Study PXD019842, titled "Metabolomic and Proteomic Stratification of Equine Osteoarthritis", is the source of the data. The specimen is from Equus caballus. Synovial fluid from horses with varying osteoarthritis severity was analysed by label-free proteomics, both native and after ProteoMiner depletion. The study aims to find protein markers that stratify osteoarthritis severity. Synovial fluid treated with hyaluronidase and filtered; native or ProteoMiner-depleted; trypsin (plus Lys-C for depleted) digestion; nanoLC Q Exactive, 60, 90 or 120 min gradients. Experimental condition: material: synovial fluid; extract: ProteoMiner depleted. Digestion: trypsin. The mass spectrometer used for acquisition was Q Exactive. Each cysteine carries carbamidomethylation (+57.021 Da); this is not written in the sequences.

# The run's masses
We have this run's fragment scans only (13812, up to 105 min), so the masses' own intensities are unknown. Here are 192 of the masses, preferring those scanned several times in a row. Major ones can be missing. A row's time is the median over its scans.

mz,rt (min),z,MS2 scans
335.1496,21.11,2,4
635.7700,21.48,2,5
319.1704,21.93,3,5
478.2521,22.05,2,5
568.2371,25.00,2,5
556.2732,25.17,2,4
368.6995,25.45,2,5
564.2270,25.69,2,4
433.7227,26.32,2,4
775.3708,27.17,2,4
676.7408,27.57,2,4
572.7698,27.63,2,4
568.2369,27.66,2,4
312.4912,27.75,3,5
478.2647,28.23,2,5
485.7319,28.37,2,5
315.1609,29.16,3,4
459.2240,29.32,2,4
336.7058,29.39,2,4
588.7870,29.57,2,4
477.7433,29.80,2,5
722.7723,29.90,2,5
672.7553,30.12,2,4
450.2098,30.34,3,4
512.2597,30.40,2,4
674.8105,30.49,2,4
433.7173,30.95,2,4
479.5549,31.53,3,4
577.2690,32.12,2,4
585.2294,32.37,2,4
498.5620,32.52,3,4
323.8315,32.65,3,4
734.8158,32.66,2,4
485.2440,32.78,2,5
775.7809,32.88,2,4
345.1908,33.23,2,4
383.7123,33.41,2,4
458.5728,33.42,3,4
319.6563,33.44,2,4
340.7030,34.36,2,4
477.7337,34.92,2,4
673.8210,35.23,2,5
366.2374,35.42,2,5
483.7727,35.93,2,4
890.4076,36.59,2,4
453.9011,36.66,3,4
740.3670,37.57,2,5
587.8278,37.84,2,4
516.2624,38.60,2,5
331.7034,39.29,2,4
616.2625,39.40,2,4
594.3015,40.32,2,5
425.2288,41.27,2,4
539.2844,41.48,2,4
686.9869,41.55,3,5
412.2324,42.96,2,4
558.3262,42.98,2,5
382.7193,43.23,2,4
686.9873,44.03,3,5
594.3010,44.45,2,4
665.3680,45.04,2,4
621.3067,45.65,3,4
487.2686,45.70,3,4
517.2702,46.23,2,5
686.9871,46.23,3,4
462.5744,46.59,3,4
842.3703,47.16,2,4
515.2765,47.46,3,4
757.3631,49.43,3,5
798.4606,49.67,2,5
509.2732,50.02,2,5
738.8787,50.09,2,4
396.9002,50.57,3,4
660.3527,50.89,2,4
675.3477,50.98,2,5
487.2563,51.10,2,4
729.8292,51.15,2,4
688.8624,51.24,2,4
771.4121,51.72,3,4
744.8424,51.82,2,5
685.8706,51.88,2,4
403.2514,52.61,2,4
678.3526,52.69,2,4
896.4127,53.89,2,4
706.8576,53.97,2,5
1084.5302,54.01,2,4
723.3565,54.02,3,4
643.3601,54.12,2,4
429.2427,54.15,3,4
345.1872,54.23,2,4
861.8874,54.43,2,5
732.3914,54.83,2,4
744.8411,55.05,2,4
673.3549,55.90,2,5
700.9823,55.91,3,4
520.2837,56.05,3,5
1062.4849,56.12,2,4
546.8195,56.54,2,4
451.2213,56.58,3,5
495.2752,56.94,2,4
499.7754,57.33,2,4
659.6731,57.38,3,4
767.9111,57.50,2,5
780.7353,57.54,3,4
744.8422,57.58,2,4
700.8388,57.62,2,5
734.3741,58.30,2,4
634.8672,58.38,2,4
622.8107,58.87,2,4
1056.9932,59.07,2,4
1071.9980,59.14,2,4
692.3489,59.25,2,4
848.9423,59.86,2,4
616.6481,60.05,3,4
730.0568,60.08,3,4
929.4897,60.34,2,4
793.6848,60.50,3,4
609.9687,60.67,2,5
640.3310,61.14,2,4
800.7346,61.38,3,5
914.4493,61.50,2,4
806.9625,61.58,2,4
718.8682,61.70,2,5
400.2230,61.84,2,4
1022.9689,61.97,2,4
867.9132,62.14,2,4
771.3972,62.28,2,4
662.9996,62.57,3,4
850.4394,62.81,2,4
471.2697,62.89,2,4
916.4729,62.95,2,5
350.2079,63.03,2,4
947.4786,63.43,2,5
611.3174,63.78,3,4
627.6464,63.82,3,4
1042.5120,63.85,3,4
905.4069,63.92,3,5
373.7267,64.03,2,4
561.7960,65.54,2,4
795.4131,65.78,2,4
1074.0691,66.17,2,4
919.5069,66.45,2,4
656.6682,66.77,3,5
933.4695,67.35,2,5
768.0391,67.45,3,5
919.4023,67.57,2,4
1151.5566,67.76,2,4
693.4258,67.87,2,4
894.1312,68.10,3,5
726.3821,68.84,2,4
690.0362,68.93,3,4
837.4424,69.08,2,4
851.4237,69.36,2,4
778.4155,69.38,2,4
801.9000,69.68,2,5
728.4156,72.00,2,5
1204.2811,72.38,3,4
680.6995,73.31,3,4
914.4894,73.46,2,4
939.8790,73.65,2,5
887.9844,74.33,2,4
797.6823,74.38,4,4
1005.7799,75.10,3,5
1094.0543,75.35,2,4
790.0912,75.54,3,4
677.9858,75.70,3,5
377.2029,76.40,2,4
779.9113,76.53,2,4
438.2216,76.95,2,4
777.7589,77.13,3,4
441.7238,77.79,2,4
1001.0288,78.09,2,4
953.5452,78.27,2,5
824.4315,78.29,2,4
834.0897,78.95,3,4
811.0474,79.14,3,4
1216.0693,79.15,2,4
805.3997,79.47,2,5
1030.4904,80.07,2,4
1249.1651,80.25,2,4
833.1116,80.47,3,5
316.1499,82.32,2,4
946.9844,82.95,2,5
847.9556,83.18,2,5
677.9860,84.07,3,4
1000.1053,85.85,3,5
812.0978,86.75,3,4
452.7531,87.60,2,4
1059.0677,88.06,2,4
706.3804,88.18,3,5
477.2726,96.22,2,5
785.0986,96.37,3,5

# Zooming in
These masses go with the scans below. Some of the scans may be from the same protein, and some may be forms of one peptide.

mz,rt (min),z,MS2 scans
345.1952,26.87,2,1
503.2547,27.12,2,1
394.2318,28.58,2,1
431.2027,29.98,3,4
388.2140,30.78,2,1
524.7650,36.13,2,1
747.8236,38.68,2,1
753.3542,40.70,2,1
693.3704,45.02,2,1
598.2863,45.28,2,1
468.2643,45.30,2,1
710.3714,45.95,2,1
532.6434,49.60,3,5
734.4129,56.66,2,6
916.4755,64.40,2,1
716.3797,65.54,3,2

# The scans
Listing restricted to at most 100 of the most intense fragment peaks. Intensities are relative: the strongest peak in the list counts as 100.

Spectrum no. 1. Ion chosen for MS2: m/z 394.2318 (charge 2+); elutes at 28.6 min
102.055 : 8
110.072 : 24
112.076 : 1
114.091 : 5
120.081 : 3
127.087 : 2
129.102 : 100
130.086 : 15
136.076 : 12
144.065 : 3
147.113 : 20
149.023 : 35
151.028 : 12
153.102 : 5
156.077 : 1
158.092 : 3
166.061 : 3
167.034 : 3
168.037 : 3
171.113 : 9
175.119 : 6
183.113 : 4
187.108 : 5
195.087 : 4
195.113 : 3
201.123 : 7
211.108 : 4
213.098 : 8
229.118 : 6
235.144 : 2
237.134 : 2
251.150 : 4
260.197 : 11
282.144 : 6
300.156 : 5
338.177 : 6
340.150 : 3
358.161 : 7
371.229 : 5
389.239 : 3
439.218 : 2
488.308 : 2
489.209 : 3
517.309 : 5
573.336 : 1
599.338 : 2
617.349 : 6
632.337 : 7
Identified fragments: [(102.055, "E immonium"), (129.102, "y1-H2O"), (130.086, "y1-NH3"), (147.113, "y1"), (153.102, "b2-H2O"), (171.113, "b2"), (282.144, "b3-H2O"), (300.156, "b3"), (488.308, "y4"), (599.338, "y5-H2O"), (617.349, "y5")]
Best candidate: GLEELVK
Confidence in the match: 40%
Not ruled out: IGEEVLK 15%; another sequence or form 45%

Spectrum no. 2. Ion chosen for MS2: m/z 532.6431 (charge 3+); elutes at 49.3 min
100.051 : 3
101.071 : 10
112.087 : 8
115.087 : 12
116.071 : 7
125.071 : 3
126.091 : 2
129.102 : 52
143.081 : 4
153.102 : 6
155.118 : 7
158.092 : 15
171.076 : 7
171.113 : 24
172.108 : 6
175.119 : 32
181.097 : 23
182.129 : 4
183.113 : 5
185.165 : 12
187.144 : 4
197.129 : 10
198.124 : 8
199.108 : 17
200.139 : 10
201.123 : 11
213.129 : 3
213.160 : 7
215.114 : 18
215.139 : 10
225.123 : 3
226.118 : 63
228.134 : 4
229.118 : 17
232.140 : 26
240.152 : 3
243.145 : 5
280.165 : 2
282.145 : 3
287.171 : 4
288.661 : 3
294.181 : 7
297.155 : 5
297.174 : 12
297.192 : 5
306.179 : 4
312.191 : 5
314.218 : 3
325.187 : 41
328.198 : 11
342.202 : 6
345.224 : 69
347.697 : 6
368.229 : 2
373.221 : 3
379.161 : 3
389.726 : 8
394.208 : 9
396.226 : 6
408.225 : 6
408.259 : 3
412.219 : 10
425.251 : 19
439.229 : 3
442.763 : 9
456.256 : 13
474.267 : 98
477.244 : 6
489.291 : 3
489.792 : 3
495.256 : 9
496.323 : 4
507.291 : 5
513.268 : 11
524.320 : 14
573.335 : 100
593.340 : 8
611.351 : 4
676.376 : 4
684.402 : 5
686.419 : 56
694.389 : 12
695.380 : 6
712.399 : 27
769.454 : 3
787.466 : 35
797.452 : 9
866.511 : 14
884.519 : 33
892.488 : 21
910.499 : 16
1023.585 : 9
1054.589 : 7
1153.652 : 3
Identified fragments: [(101.071, "Q immonium"), (112.087, "R-NH3 immonium"), (158.092, "y1-NH3"), (171.113, "int(IG)"), (175.119, "y1"), (181.097, "int(TP-H2O)"), (182.129, "b2-H2O"), (183.113, "b2-NH3"), (185.165, "int(LV-CO)"), (187.144, "int(TL-CO)"), (197.129, "int(TL-H2O)"), (198.124, "int(PQ-CO)"), (199.108, "int(TP)"), (200.139, "b2"), (201.123, "int(VE-CO)"), (213.129, "b4^2+"), (213.160, "int(LV)"), (215.114, "y2-NH3"), (215.139, "int(TL)"), (226.118, "int(PQ)"), (228.134, "int(QV)"), (229.118, "int(VE)"), (232.140, "y2"), (280.165, "b3-NH3"), (287.171, "y5^2+"), (294.181, "int(PTL-H2O)"), (297.155, "int(APQ)"), (297.174, "b6-H2O^2+"), (297.192, "b3"), (306.179, "b6^2+"), (312.191, "int(PTL)"), (325.187, "int(PQV)"), (328.198, "y3-NH3"), (342.202, "int(LVE)"), (345.224, "y3"), (347.697, "b7-H2O^2+"), (396.226, "b8-H2O^2+"), (408.225, "b4-NH3"), (412.219, "int(PQVS)"), (425.251, "b4"), (442.763, "y8^2+"), (456.256, "y4-H2O"), (474.267, "y4"), (496.323, "a5"), (507.291, "b5-NH3"), (513.268, "int(PQVST)"), (524.320, "b5"), (573.335, "y5"), (593.340, "b6-H2O"), (611.351, "b6"), (684.402, "a7"), (686.419, "y6"), (694.389, "b7-H2O"), (712.399, "b7"), (769.454, "y7-H2O"), (787.466, "y7"), (866.511, "y8-H2O"), (884.519, "y8"), (892.488, "b9-H2O"), (910.499, "b9"), (1023.585, "b10"), (1054.589, "y10-H2O"), (1153.652, "y11-H2O")]
Best candidate: KAPQVSTPTLVEIGR
Confidence in the match: 99%
Not ruled out: none close
From: Albumin (ALB, P35747)

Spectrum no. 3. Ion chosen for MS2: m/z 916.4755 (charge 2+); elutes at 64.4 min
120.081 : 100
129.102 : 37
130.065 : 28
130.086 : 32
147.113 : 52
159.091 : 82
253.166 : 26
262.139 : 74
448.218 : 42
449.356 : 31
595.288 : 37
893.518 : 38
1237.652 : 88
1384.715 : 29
Identified fragments: [(120.081, "F immonium"), (129.102, "y1-H2O"), (130.086, "y1-NH3"), (147.113, "y1"), (159.091, "W immonium"), (253.166, "b2-NH3"), (262.139, "y2"), (448.218, "y3"), (595.288, "y4"), (893.518, "b8"), (1237.652, "b11"), (1384.715, "b12")]
Best candidate: LREQLGPVTQDFWDK
Confidence in the match: 90%
Not ruled out: none close
From: Apolipoprotein A-I (APOA1, A0A9L0RR06)

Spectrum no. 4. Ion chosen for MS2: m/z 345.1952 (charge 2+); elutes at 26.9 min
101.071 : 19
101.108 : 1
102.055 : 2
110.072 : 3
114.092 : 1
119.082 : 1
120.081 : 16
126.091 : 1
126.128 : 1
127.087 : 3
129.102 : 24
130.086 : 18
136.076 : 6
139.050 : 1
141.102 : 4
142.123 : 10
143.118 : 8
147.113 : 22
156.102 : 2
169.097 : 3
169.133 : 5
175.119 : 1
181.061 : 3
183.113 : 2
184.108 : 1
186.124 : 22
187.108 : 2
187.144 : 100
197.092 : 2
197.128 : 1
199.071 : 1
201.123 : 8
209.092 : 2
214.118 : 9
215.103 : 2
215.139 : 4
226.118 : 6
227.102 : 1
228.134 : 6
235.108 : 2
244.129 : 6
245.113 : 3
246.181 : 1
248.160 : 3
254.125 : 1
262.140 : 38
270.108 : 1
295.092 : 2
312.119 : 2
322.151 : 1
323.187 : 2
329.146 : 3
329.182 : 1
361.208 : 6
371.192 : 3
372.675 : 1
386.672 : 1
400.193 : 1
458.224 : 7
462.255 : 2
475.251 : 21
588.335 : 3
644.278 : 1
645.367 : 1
Identified fragments: [(101.108, "K immonium"), (129.102, "y1-H2O"), (130.086, "y1-NH3"), (147.113, "y1"), (187.108, "int(DV-CO)"), (187.144, "a2"), (197.128, "b2-H2O"), (215.103, "int(DV)"), (215.139, "b2"), (246.181, "y2"), (329.146, "int(GGDV)"), (329.182, "b4"), (361.208, "y3"), (458.224, "y5-NH3"), (475.251, "y5")]
Best candidate: ITGGDVK
Confidence in the match: 85%
Not ruled out: another sequence or form 15%
From: Xin actin binding repeat containing 2 (XIRP2, A0A5K1TYQ9)

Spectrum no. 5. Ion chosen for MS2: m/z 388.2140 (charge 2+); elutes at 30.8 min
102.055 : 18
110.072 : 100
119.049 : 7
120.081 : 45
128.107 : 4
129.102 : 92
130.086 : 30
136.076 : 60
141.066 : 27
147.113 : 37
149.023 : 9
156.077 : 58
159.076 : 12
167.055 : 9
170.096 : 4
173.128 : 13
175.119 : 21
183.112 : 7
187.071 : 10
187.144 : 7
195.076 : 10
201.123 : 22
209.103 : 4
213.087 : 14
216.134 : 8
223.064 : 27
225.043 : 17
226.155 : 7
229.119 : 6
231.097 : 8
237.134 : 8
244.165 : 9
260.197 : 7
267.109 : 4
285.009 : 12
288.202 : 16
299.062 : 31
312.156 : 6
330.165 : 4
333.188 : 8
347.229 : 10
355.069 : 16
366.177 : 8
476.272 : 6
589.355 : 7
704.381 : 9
Identified fragments: [(102.055, "E immonium"), (129.102, "y1-H2O"), (130.086, "y1-NH3"), (147.113, "y1"), (159.076, "a2"), (187.071, "b2"), (260.197, "y2"), (347.229, "y3"), (476.272, "y4"), (589.355, "y5"), (704.381, "y6")]
Best candidate: ADLESIK
Confidence in the match: 99%
Not ruled out: none close
From: Myocilin (MYOC, F6QKR7)

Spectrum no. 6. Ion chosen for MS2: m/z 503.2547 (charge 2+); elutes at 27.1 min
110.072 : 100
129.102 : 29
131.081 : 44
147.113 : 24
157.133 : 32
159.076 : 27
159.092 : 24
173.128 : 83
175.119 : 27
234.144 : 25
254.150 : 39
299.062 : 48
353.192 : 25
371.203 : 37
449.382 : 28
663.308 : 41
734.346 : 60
Identified fragments: [(110.072, "H immonium"), (129.102, "y1-H2O"), (131.081, "a2"), (147.113, "y1"), (159.076, "b2"), (234.144, "y2"), (254.150, "b3-H2O"), (353.192, "y3-H2O"), (371.203, "y3"), (663.308, "y5"), (734.346, "y6")]
Best candidate: ASLAEYHSK
Confidence in the match: 99%
Not ruled out: none close
From: Apolipoprotein A-I (APOA1, A0A9L0RR06)

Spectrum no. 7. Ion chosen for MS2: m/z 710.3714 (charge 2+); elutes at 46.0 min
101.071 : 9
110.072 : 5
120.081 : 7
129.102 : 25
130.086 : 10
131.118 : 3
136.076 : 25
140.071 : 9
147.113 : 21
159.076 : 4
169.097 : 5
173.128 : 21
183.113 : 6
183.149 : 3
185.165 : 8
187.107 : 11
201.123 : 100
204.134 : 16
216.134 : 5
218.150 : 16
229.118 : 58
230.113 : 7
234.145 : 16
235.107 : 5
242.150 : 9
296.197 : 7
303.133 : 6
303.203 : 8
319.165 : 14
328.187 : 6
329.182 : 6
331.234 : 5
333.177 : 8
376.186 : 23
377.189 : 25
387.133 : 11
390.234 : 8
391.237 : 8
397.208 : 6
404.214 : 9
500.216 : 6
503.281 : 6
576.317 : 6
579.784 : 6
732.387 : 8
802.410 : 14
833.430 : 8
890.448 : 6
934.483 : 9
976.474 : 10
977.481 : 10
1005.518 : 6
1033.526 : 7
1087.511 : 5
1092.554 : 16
Identified fragments: [(101.071, "Q immonium"), (129.102, "y1-H2O"), (130.086, "y1-NH3"), (147.113, "y1"), (159.076, "int(SA)"), (169.097, "int(VS-H2O)"), (187.107, "int(VS)"), (201.123, "a2"), (218.150, "y2"), (229.118, "b2"), (230.113, "int(TQ)"), (328.187, "b3"), (329.182, "int(TQV)"), (333.177, "y3"), (397.208, "b4-H2O"), (404.214, "y4"), (503.281, "y5"), (732.387, "y7"), (833.430, "y8"), (934.483, "y9"), (1005.518, "y10"), (1092.554, "y11")]
Best candidate: DLVSATTTQVADAK
Confidence in the match: 99%
Not ruled out: none close
From: Inter-alpha-trypsin inhibitor heavy chain 2 (ITIH2, F7DAF6)

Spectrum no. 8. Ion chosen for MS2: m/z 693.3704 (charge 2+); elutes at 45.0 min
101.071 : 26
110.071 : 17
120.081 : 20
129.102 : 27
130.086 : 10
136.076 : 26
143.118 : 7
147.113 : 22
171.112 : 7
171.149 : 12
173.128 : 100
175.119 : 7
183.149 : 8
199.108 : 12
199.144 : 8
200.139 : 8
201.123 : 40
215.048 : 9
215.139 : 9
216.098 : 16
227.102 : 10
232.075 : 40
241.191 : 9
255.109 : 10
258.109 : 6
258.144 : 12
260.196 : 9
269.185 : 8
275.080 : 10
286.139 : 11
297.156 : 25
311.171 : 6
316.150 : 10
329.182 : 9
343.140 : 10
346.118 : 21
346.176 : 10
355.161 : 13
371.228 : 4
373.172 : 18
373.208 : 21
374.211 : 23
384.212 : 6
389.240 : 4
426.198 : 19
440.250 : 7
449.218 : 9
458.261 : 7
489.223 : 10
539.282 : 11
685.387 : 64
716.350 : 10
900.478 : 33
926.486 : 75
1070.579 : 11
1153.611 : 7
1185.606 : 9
Identified fragments: [(101.071, "Q immonium"), (129.102, "y1-H2O"), (130.086, "y1-NH3"), (147.113, "y1"), (173.128, "a2"), (201.123, "b2"), (258.144, "int(GIS)"), (260.196, "y2"), (286.139, "int(LDG)"), (297.156, "int(QPA)"), (311.171, "int(ISQ-H2O)"), (316.150, "b3"), (329.182, "int(ISQ)"), (355.161, "b4-H2O"), (371.228, "y3-H2O"), (373.172, "b4"), (389.240, "y3"), (426.198, "int(PAQE)"), (539.282, "int(PAQEL)"), (685.387, "y6"), (900.478, "y8"), (1070.579, "y10"), (1185.606, "y11")]
Best candidate: SLDGISQPAQELK
Confidence in the match: 99%
Not ruled out: none close
From: Collagen alpha-3(VI) chain (COL6A3, A0A5F5PTP6)

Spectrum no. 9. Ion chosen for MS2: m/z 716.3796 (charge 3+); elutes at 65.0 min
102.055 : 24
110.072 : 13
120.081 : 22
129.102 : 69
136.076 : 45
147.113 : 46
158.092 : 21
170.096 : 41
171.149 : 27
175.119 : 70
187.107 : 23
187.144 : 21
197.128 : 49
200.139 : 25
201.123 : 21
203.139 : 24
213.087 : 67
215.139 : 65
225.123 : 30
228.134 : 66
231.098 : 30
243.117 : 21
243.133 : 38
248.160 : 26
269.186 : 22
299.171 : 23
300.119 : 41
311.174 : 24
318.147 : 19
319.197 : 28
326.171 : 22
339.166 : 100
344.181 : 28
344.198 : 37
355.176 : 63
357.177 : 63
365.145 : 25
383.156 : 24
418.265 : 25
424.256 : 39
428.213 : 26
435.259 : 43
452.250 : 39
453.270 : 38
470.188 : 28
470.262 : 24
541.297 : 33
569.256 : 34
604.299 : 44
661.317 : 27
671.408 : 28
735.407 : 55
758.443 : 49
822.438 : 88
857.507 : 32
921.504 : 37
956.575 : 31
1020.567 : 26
Identified fragments: [(102.055, "a1"), (129.102, "y1-H2O"), (147.113, "y1"), (201.123, "y4-NH3^2+"), (215.139, "a2"), (225.123, "b2-H2O"), (243.133, "b2"), (248.160, "y2"), (299.171, "int(NLA)"), (300.119, "int(PDS)"), (318.147, "int(GLM(+15.99))"), (319.197, "y3"), (339.166, "b3-H2O"), (357.177, "b3"), (418.265, "y4"), (452.250, "b4-H2O"), (470.262, "b4"), (541.297, "b5"), (671.408, "y7-CH4SO"), (735.407, "y7"), (758.443, "y8-CH4SO"), (822.438, "y8"), (857.507, "y9-CH4SO"), (921.504, "y9"), (956.575, "y10-CH4SO"), (1020.567, "y10")]
Best candidate: EINLAPDSTSVVVSGLM(+15.99)VATK
Confidence in the match: 99%
Not ruled out: none close
From: Fibronectin (FN1, Q28377)

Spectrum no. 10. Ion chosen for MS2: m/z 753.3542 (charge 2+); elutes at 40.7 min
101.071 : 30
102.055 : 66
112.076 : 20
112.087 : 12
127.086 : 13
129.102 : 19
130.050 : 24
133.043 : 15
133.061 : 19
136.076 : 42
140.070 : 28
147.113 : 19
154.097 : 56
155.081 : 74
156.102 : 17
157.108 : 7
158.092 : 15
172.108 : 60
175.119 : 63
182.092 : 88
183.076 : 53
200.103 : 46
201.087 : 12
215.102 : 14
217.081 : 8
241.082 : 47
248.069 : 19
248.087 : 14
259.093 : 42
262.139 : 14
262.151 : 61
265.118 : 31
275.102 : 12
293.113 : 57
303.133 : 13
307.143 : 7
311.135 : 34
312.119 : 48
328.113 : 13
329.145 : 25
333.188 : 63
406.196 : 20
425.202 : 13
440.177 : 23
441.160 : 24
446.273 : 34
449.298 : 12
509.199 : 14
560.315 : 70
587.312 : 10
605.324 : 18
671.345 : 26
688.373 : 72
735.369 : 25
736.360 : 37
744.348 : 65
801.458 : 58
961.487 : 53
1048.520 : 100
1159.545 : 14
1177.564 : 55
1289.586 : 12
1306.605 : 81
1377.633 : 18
Identified fragments: [(101.071, "a1"), (102.055, "E immonium"), (112.087, "R-NH3 immonium"), (133.043, "C(cam) immonium"), (157.108, "y1-H2O"), (158.092, "y1-NH3"), (172.108, "a2"), (175.119, "y1"), (182.092, "b2-H2O"), (183.076, "b2-NH3"), (200.103, "b2"), (201.087, "int(AE)"), (217.081, "int(ES)"), (241.082, "int(EE-H2O)"), (248.069, "int(SC)"), (259.093, "int(EE)"), (262.151, "y2"), (311.135, "b3-H2O"), (312.119, "b3-NH3"), (329.145, "b3"), (333.188, "y3"), (440.177, "b4-H2O"), (441.160, "b4-NH3"), (446.273, "y4"), (560.315, "y5"), (671.345, "y6-NH3"), (688.373, "y6"), (744.348, "p-H2O^2+"), (801.458, "y7"), (961.487, "y8"), (1048.520, "y9"), (1159.545, "y10-H2O"), (1177.564, "y10"), (1289.586, "y11-NH3"), (1306.605, "y11"), (1377.633, "y12")]
Best candidate: QAEESCLQNLASR
Confidence in the match: 99%
Not ruled out: none close
From: Apolipoprotein A-II (APOA2, P83704)

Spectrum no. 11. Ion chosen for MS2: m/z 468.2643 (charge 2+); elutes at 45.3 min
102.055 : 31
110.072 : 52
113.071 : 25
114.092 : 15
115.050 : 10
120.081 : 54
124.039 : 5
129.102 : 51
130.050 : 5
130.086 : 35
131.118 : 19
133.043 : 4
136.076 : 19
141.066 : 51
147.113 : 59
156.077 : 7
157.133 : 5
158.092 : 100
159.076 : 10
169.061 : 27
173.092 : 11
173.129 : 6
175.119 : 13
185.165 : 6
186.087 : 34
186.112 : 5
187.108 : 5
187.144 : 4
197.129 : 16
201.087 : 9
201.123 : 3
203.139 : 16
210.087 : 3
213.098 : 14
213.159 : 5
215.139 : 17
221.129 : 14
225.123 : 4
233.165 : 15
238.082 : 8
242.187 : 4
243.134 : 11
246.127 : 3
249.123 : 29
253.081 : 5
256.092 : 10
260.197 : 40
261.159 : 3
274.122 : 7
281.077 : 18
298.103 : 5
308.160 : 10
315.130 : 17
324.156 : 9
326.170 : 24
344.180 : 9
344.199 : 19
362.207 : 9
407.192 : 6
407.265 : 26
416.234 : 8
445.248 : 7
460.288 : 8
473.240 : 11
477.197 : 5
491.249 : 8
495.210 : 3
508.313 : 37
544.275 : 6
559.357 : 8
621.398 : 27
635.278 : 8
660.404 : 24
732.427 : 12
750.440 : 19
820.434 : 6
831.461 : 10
Identified fragments: [(102.055, "E immonium"), (120.081, "F immonium"), (129.102, "y1-H2O"), (130.086, "y1-NH3"), (147.113, "y1"), (158.092, "a2"), (169.061, "b2-NH3"), (186.087, "b2"), (242.187, "y2-H2O"), (260.197, "y2"), (298.103, "b3-NH3"), (315.130, "b3"), (326.170, "int(EIT-H2O)"), (344.180, "int(EIT)"), (344.199, "int(ITF-H2O)"), (362.207, "int(ITF)"), (407.265, "y3"), (491.249, "int(EITF)"), (508.313, "y4"), (621.398, "y5"), (732.427, "y6-H2O"), (750.440, "y6")]
Best candidate: NAEITFIK
Confidence in the match: 99%
Not ruled out: none close
From: Complement C5 (C5, A0A9L0RMF3)
Probable co-eluting peptide: LCTVATLR/2 at m/z 467.26, with y1 175.119, b2 274.122, y4 460.288, y5 559.357, y6 660.404, y7 820.434

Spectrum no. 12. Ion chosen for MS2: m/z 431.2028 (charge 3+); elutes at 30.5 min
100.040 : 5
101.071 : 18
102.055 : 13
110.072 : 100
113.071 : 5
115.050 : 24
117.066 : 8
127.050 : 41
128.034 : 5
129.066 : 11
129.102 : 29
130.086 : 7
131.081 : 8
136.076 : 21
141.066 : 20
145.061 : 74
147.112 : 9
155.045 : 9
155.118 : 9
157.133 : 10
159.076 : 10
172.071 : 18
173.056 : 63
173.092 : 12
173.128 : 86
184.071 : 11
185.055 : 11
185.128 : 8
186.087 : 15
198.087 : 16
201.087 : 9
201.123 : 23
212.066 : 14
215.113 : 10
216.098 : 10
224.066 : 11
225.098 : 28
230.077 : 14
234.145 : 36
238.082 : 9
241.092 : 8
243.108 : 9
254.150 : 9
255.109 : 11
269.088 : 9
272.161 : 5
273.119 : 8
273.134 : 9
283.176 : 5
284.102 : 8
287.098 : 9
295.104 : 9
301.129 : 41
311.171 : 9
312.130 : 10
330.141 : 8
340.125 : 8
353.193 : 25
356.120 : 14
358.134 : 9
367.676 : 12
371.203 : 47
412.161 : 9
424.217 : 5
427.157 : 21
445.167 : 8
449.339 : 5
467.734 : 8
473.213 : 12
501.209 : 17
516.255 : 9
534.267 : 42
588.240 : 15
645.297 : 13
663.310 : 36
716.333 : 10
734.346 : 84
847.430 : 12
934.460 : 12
Compared with scan 6, this peptide measures about 286.09 Da heavier. Recurring here: scan 6's y1, y2, y3, y5 and y6. Shifted by that mass: that scan's b2 to 445.167 (b6 here).
Identified fragments: [(101.071, "int(GA-CO)"), (102.055, "E immonium"), (110.072, "H immonium"), (115.050, "int(GG)"), (129.066, "int(GA)"), (129.102, "y1-H2O"), (130.086, "y1-NH3"), (131.081, "int(AS-CO)"), (136.076, "Y immonium"), (141.066, "int(AS-H2O)"), (145.061, "a2"), (147.112, "y1"), (155.045, "b2-H2O"), (157.133, "int(LA-CO)"), (159.076, "int(AS)"), (172.071, "int(GGG)"), (173.056, "b2"), (173.092, "int(AE-CO)"), (173.128, "int(SL-CO)"), (185.128, "int(LA)"), (186.087, "int(GGA)"), (198.087, "int(GAS-H2O)"), (201.087, "int(AE)"), (201.123, "int(SL)"), (212.066, "b3-H2O"), (216.098, "int(GAS)"), (225.098, "int(HS)"), (230.077, "b3"), (234.145, "y2"), (243.108, "int(GGGA)"), (254.150, "int(ASL-H2O)"), (269.088, "b4-H2O"), (272.161, "int(ASL)"), (273.119, "int(GGAS)"), (273.134, "int(YH-CO)"), (287.098, "b4"), (301.129, "int(YH)"), (330.141, "a5"), (340.125, "b5-H2O"), (353.193, "y3-H2O"), (358.134, "b5"), (367.676, "y6^2+"), (371.203, "y3"), (424.217, "y7^2+"), (427.157, "b6-H2O"), (445.167, "b6"), (467.734, "y8^2+"), (501.209, "int(AEYH)"), (516.255, "y4-H2O"), (534.267, "y4"), (645.297, "y5-H2O"), (663.310, "y5"), (716.333, "y6-H2O"), (734.346, "y6"), (847.430, "y7"), (934.460, "y8")]
Best candidate: DGGGASLAEYHSK
Confidence in the match: 99%
Not ruled out: none close
From: Apolipoprotein A-I (APOA1, A0A9L0RR06)

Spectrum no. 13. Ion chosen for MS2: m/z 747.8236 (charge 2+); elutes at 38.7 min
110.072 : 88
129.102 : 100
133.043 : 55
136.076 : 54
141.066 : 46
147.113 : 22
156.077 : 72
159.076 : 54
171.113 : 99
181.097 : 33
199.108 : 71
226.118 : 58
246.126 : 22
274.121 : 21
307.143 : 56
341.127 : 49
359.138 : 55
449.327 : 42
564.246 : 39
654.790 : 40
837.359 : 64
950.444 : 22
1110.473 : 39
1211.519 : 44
Identified fragments: [(129.102, "y1-H2O"), (133.043, "C(cam) immonium"), (147.113, "y1"), (159.076, "a2"), (307.143, "y2"), (341.127, "int(PTC-H2O)"), (359.138, "int(PTC)"), (564.246, "y4"), (654.790, "y10^2+"), (837.359, "y6"), (950.444, "y7"), (1110.473, "y8"), (1211.519, "y9")]
Best candidate: GEPTCLCIEQCK
Confidence in the match: 99%
Not ruled out: none close
From: Follistatin-related protein 1 (FSTL1, A0A3Q2H4E8)

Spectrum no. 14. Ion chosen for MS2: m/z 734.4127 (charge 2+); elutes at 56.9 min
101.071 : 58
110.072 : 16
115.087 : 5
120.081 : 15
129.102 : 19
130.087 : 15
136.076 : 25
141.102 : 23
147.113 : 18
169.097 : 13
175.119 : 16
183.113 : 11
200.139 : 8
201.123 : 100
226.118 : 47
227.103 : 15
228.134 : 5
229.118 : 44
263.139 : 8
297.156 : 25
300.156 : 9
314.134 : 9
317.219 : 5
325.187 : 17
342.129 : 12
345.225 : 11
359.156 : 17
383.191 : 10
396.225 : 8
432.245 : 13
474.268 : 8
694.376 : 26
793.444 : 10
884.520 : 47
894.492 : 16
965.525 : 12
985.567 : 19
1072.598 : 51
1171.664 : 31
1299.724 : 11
Against scan 2, this peptide measures about 128.10 Da lighter. The peaks in common include that scan's y1, y3, y4 and y8. Moved by the same mass: that scan's b3 to 169.097 (b2 here), b4 to 297.156 (b3 here), b5 to 396.225 (b4 here).
Identified fragments: [(101.071, "Q immonium"), (141.102, "a2"), (169.097, "b2"), (175.119, "y1"), (297.156, "b3"), (300.156, "int(TPT)"), (325.187, "int(PQV)"), (345.225, "y3"), (396.225, "b4"), (474.268, "y4"), (884.520, "y8"), (985.567, "y9"), (1072.598, "y10"), (1171.664, "y11"), (1299.724, "y12")]
Best candidate: APQVSTPTLVEIGR
Confidence in the match: 99%
Not ruled out: none close
From: Albumin (ALB, P35747)

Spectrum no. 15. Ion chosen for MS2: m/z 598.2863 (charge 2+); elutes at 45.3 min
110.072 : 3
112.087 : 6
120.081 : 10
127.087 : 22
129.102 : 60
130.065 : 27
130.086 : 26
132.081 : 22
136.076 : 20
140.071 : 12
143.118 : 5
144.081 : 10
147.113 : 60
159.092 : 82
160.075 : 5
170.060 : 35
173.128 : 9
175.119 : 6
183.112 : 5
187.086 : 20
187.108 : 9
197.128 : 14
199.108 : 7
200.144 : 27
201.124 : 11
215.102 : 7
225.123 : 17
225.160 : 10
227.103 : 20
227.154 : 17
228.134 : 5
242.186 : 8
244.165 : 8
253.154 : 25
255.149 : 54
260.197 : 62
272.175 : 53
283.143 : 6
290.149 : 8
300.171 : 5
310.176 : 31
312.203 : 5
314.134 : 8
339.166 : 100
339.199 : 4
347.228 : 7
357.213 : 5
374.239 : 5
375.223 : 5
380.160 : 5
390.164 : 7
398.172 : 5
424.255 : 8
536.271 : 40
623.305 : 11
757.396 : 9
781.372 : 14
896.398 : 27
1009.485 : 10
Identified fragments: [(129.102, "y1-H2O"), (130.086, "y1-NH3"), (136.076, "Y immonium"), (147.113, "y1"), (159.092, "W immonium"), (272.175, "a2"), (300.171, "b2"), (310.176, "y2"), (314.134, "int(SPE)"), (390.164, "int(PEY)"), (536.271, "y4"), (623.305, "y5"), (781.372, "y7"), (896.398, "y8"), (1009.485, "y9")]
Best candidate: WLDGTSPEYK
Confidence in the match: 99%
Not ruled out: none close
From: Collectin-12 (COLEC12, A0A3Q2HGB8)

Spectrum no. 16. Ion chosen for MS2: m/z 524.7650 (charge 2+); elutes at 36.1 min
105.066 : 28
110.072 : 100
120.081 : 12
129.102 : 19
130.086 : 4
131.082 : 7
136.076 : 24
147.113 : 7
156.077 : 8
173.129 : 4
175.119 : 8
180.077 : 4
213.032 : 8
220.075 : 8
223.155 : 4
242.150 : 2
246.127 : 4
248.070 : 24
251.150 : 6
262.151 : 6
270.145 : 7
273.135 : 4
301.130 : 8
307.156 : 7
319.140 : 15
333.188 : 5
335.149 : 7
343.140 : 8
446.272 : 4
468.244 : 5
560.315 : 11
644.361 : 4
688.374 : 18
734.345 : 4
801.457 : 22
Compared with scan 10, the neutral mass is about 457.18 Da lighter. Shared peaks include scan 10's y1, y2, y3, y4, y5, y6 and y7.
Identified fragments: [(175.119, "y1"), (220.075, "a2"), (248.070, "b2"), (262.151, "y2"), (333.188, "y3"), (343.140, "b3-H2O"), (446.272, "y4"), (560.315, "y5"), (688.374, "y6"), (801.457, "y7")]
Best candidate: SCLQNLASR
Confidence in the match: 99%
Not ruled out: none close
From: Apolipoprotein A-II (APOA2, P83704)

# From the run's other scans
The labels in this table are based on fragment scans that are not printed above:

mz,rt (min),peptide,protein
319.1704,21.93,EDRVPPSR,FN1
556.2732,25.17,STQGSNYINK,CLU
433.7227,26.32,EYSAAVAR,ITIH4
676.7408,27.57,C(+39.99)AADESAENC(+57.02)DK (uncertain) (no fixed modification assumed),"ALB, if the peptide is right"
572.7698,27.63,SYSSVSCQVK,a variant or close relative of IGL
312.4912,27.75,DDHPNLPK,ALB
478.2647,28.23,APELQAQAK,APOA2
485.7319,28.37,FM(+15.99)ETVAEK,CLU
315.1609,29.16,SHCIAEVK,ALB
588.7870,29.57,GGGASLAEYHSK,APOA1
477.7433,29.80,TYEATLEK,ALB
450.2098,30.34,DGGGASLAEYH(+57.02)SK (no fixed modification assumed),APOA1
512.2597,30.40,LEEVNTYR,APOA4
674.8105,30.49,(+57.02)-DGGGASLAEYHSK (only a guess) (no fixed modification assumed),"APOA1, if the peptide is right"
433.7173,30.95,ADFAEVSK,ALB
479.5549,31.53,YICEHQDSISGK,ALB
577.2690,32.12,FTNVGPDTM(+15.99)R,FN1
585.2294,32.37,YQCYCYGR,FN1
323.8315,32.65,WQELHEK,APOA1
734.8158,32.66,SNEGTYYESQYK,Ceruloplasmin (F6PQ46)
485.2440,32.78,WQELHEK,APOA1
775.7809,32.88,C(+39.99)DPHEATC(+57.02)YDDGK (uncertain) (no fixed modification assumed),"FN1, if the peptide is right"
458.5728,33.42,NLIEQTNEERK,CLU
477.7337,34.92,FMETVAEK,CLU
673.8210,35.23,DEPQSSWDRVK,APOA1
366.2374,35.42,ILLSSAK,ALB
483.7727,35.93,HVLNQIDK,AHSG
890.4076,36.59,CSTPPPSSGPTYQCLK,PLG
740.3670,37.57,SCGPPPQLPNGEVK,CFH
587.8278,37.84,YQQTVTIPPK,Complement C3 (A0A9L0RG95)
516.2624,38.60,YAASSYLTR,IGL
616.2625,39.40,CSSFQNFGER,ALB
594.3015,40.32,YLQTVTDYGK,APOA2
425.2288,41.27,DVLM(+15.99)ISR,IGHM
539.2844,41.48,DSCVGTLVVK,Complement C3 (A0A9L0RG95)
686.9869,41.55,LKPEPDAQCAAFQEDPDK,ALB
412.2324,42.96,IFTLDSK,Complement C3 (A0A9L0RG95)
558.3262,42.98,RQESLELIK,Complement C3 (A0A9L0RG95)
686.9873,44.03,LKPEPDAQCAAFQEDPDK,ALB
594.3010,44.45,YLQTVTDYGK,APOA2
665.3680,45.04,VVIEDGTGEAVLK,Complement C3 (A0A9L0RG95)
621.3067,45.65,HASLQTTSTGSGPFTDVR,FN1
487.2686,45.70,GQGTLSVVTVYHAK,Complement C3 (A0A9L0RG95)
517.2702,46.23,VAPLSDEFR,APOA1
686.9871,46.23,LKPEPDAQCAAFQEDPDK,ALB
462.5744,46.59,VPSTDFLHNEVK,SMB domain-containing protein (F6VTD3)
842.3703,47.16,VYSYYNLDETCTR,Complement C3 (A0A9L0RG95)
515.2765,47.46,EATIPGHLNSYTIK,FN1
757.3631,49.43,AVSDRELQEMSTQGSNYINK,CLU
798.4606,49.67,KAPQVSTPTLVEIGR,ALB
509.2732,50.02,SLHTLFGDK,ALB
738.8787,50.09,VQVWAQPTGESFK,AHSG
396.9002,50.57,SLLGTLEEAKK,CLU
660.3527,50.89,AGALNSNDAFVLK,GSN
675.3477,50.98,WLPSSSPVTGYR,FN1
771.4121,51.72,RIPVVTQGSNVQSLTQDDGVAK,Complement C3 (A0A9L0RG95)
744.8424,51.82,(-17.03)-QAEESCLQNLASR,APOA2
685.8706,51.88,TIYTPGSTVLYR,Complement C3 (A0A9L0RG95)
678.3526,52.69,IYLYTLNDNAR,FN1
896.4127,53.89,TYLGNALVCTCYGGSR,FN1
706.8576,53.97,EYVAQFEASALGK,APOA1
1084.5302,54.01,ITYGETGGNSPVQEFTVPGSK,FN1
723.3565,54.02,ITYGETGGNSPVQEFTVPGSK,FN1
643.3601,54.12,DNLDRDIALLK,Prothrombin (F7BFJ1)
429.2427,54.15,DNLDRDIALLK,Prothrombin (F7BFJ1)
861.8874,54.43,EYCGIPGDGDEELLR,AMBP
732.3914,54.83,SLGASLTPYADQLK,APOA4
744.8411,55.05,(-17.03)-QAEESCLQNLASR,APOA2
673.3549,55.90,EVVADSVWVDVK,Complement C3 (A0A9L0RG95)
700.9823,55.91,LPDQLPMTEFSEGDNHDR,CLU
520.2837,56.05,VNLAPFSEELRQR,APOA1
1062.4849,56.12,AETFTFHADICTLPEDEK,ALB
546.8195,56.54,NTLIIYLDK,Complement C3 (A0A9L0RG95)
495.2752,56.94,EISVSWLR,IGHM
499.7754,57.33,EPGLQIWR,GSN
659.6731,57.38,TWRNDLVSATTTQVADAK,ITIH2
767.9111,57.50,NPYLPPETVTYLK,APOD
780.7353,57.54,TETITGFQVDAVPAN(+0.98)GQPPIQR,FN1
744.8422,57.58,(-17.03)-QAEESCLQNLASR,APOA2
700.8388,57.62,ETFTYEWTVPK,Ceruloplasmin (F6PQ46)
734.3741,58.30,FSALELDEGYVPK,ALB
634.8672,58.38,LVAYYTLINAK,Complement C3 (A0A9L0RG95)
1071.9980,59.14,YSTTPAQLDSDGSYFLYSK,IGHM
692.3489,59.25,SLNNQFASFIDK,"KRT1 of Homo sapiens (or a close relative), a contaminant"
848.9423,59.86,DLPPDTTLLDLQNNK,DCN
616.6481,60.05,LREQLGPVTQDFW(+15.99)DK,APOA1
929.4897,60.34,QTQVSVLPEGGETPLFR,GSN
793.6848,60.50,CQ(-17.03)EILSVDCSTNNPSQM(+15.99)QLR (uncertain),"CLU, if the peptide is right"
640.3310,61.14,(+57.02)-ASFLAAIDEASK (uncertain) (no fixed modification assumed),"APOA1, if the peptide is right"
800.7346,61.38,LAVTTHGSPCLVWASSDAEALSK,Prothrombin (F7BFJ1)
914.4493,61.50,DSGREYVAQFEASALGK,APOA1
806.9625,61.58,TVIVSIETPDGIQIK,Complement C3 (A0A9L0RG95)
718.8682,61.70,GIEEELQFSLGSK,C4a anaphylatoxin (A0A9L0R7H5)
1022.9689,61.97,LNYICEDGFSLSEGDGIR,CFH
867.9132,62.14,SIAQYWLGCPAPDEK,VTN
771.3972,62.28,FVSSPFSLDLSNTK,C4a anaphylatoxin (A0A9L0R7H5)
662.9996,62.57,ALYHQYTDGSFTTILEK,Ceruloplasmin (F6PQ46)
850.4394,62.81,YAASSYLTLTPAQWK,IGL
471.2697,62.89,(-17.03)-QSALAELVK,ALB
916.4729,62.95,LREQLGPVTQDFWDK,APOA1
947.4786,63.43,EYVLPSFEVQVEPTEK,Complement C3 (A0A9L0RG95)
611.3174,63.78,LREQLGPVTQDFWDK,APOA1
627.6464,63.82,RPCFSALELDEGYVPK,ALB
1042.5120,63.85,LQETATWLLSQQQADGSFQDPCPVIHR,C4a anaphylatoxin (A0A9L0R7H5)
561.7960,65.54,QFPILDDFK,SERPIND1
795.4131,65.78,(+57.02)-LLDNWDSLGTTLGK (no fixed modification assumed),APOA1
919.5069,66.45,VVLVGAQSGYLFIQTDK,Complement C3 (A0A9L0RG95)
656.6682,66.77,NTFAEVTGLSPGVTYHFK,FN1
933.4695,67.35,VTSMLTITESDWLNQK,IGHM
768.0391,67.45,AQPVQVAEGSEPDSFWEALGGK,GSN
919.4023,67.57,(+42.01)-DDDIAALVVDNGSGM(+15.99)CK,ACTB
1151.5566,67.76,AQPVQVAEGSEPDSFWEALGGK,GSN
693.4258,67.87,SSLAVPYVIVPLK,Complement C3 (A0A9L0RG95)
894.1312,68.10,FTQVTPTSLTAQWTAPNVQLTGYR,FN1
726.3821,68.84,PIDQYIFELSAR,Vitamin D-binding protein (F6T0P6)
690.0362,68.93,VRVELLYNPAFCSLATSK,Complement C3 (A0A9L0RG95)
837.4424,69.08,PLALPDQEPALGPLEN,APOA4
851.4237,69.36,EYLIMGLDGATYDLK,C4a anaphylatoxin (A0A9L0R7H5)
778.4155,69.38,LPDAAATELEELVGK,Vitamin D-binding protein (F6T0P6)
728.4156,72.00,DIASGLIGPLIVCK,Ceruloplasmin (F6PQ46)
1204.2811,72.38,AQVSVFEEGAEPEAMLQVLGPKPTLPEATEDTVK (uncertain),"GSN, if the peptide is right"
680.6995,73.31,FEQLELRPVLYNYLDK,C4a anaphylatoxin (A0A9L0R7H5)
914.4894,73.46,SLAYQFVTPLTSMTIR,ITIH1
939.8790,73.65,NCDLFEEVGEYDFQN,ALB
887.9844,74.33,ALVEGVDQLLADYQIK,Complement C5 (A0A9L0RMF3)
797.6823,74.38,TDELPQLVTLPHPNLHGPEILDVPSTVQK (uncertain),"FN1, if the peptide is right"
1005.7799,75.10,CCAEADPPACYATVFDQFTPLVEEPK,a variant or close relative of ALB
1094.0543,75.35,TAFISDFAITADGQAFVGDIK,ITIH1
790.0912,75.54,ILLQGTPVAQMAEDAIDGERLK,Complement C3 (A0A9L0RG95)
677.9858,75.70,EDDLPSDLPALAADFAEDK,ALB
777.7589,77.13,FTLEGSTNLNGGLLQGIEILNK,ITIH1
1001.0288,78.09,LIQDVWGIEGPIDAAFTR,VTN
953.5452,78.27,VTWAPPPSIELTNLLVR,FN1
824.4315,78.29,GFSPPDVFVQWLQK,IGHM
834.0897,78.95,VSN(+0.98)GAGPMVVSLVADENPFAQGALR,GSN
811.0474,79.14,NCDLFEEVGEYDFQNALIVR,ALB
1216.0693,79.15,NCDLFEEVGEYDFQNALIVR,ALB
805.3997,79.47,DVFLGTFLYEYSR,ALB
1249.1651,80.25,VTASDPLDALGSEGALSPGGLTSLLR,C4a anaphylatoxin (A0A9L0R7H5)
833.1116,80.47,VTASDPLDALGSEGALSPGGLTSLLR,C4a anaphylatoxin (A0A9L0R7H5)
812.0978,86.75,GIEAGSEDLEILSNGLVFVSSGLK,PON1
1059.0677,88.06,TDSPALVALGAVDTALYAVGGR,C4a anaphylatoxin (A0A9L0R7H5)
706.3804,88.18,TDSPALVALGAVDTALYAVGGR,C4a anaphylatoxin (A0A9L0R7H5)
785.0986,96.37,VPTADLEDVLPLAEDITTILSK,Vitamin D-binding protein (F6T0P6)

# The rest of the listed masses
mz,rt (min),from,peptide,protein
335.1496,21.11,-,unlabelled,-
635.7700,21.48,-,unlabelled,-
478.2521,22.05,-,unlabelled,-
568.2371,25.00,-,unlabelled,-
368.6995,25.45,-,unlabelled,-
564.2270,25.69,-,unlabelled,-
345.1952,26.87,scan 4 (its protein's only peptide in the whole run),ITGGDVK,XIRP2 (rests on one peptide)
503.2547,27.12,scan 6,ASLAEYHSK,APOA1
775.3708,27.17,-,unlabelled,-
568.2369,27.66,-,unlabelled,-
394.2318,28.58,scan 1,GLEELVK (only a guess),-
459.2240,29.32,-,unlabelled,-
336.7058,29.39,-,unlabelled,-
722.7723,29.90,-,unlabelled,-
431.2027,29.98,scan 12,DGGGASLAEYHSK,APOA1
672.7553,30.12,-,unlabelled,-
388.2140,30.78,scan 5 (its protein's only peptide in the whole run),ADLESIK,MYOC (rests on one peptide)
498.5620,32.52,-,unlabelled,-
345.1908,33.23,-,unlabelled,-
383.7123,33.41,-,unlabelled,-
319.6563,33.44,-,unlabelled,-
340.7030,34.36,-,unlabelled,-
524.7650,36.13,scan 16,SCLQNLASR,APOA2
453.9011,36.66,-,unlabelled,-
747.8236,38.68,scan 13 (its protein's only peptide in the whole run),GEPTCLCIEQCK,FSTL1 (rests on one peptide)
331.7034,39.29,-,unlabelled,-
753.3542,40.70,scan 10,QAEESCLQNLASR,APOA2
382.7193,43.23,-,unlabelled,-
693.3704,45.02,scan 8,SLDGISQPAQELK,COL6A3
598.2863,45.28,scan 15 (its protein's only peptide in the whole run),WLDGTSPEYK,COLEC12 (rests on one peptide)
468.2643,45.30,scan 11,NAEITFIK,Complement C5 (A0A9L0RMF3)
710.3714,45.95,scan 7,DLVSATTTQVADAK,ITIH2
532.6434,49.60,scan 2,KAPQVSTPTLVEIGR,ALB
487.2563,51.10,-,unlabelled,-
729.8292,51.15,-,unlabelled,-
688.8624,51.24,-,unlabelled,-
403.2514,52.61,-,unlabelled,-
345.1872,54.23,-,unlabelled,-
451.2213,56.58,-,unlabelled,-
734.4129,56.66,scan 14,APQVSTPTLVEIGR,ALB
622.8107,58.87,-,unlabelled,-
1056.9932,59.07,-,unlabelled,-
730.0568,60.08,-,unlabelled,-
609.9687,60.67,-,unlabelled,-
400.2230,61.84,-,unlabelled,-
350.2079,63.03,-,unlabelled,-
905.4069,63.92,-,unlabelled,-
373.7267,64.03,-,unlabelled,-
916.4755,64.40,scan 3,LREQLGPVTQDFWDK,APOA1
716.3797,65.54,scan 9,EINLAPDSTSVVVSGLM(+15.99)VATK,FN1
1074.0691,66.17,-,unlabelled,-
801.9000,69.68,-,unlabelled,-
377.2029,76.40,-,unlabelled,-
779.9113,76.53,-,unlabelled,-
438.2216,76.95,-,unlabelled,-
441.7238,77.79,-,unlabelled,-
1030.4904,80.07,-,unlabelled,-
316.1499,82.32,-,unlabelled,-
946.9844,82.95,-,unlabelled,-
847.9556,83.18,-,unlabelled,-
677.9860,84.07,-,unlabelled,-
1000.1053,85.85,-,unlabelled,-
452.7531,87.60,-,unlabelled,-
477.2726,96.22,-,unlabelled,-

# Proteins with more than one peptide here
- Scans 2 and 14: 2 peptides of Albumin (ALB, P35747). These scans cover residues 437-451 of its 607 residues.
- Scans 3, 6 and 12: 3 peptides of Apolipoprotein A-I (APOA1, A0A9L0RR06). These scans cover residues 83-97 and 191-203 of its 251 residues.
- Scans 10 and 16: 2 peptides of Apolipoprotein A-II (APOA2, P83704). These scans cover residues 1-13 of its 76 residues.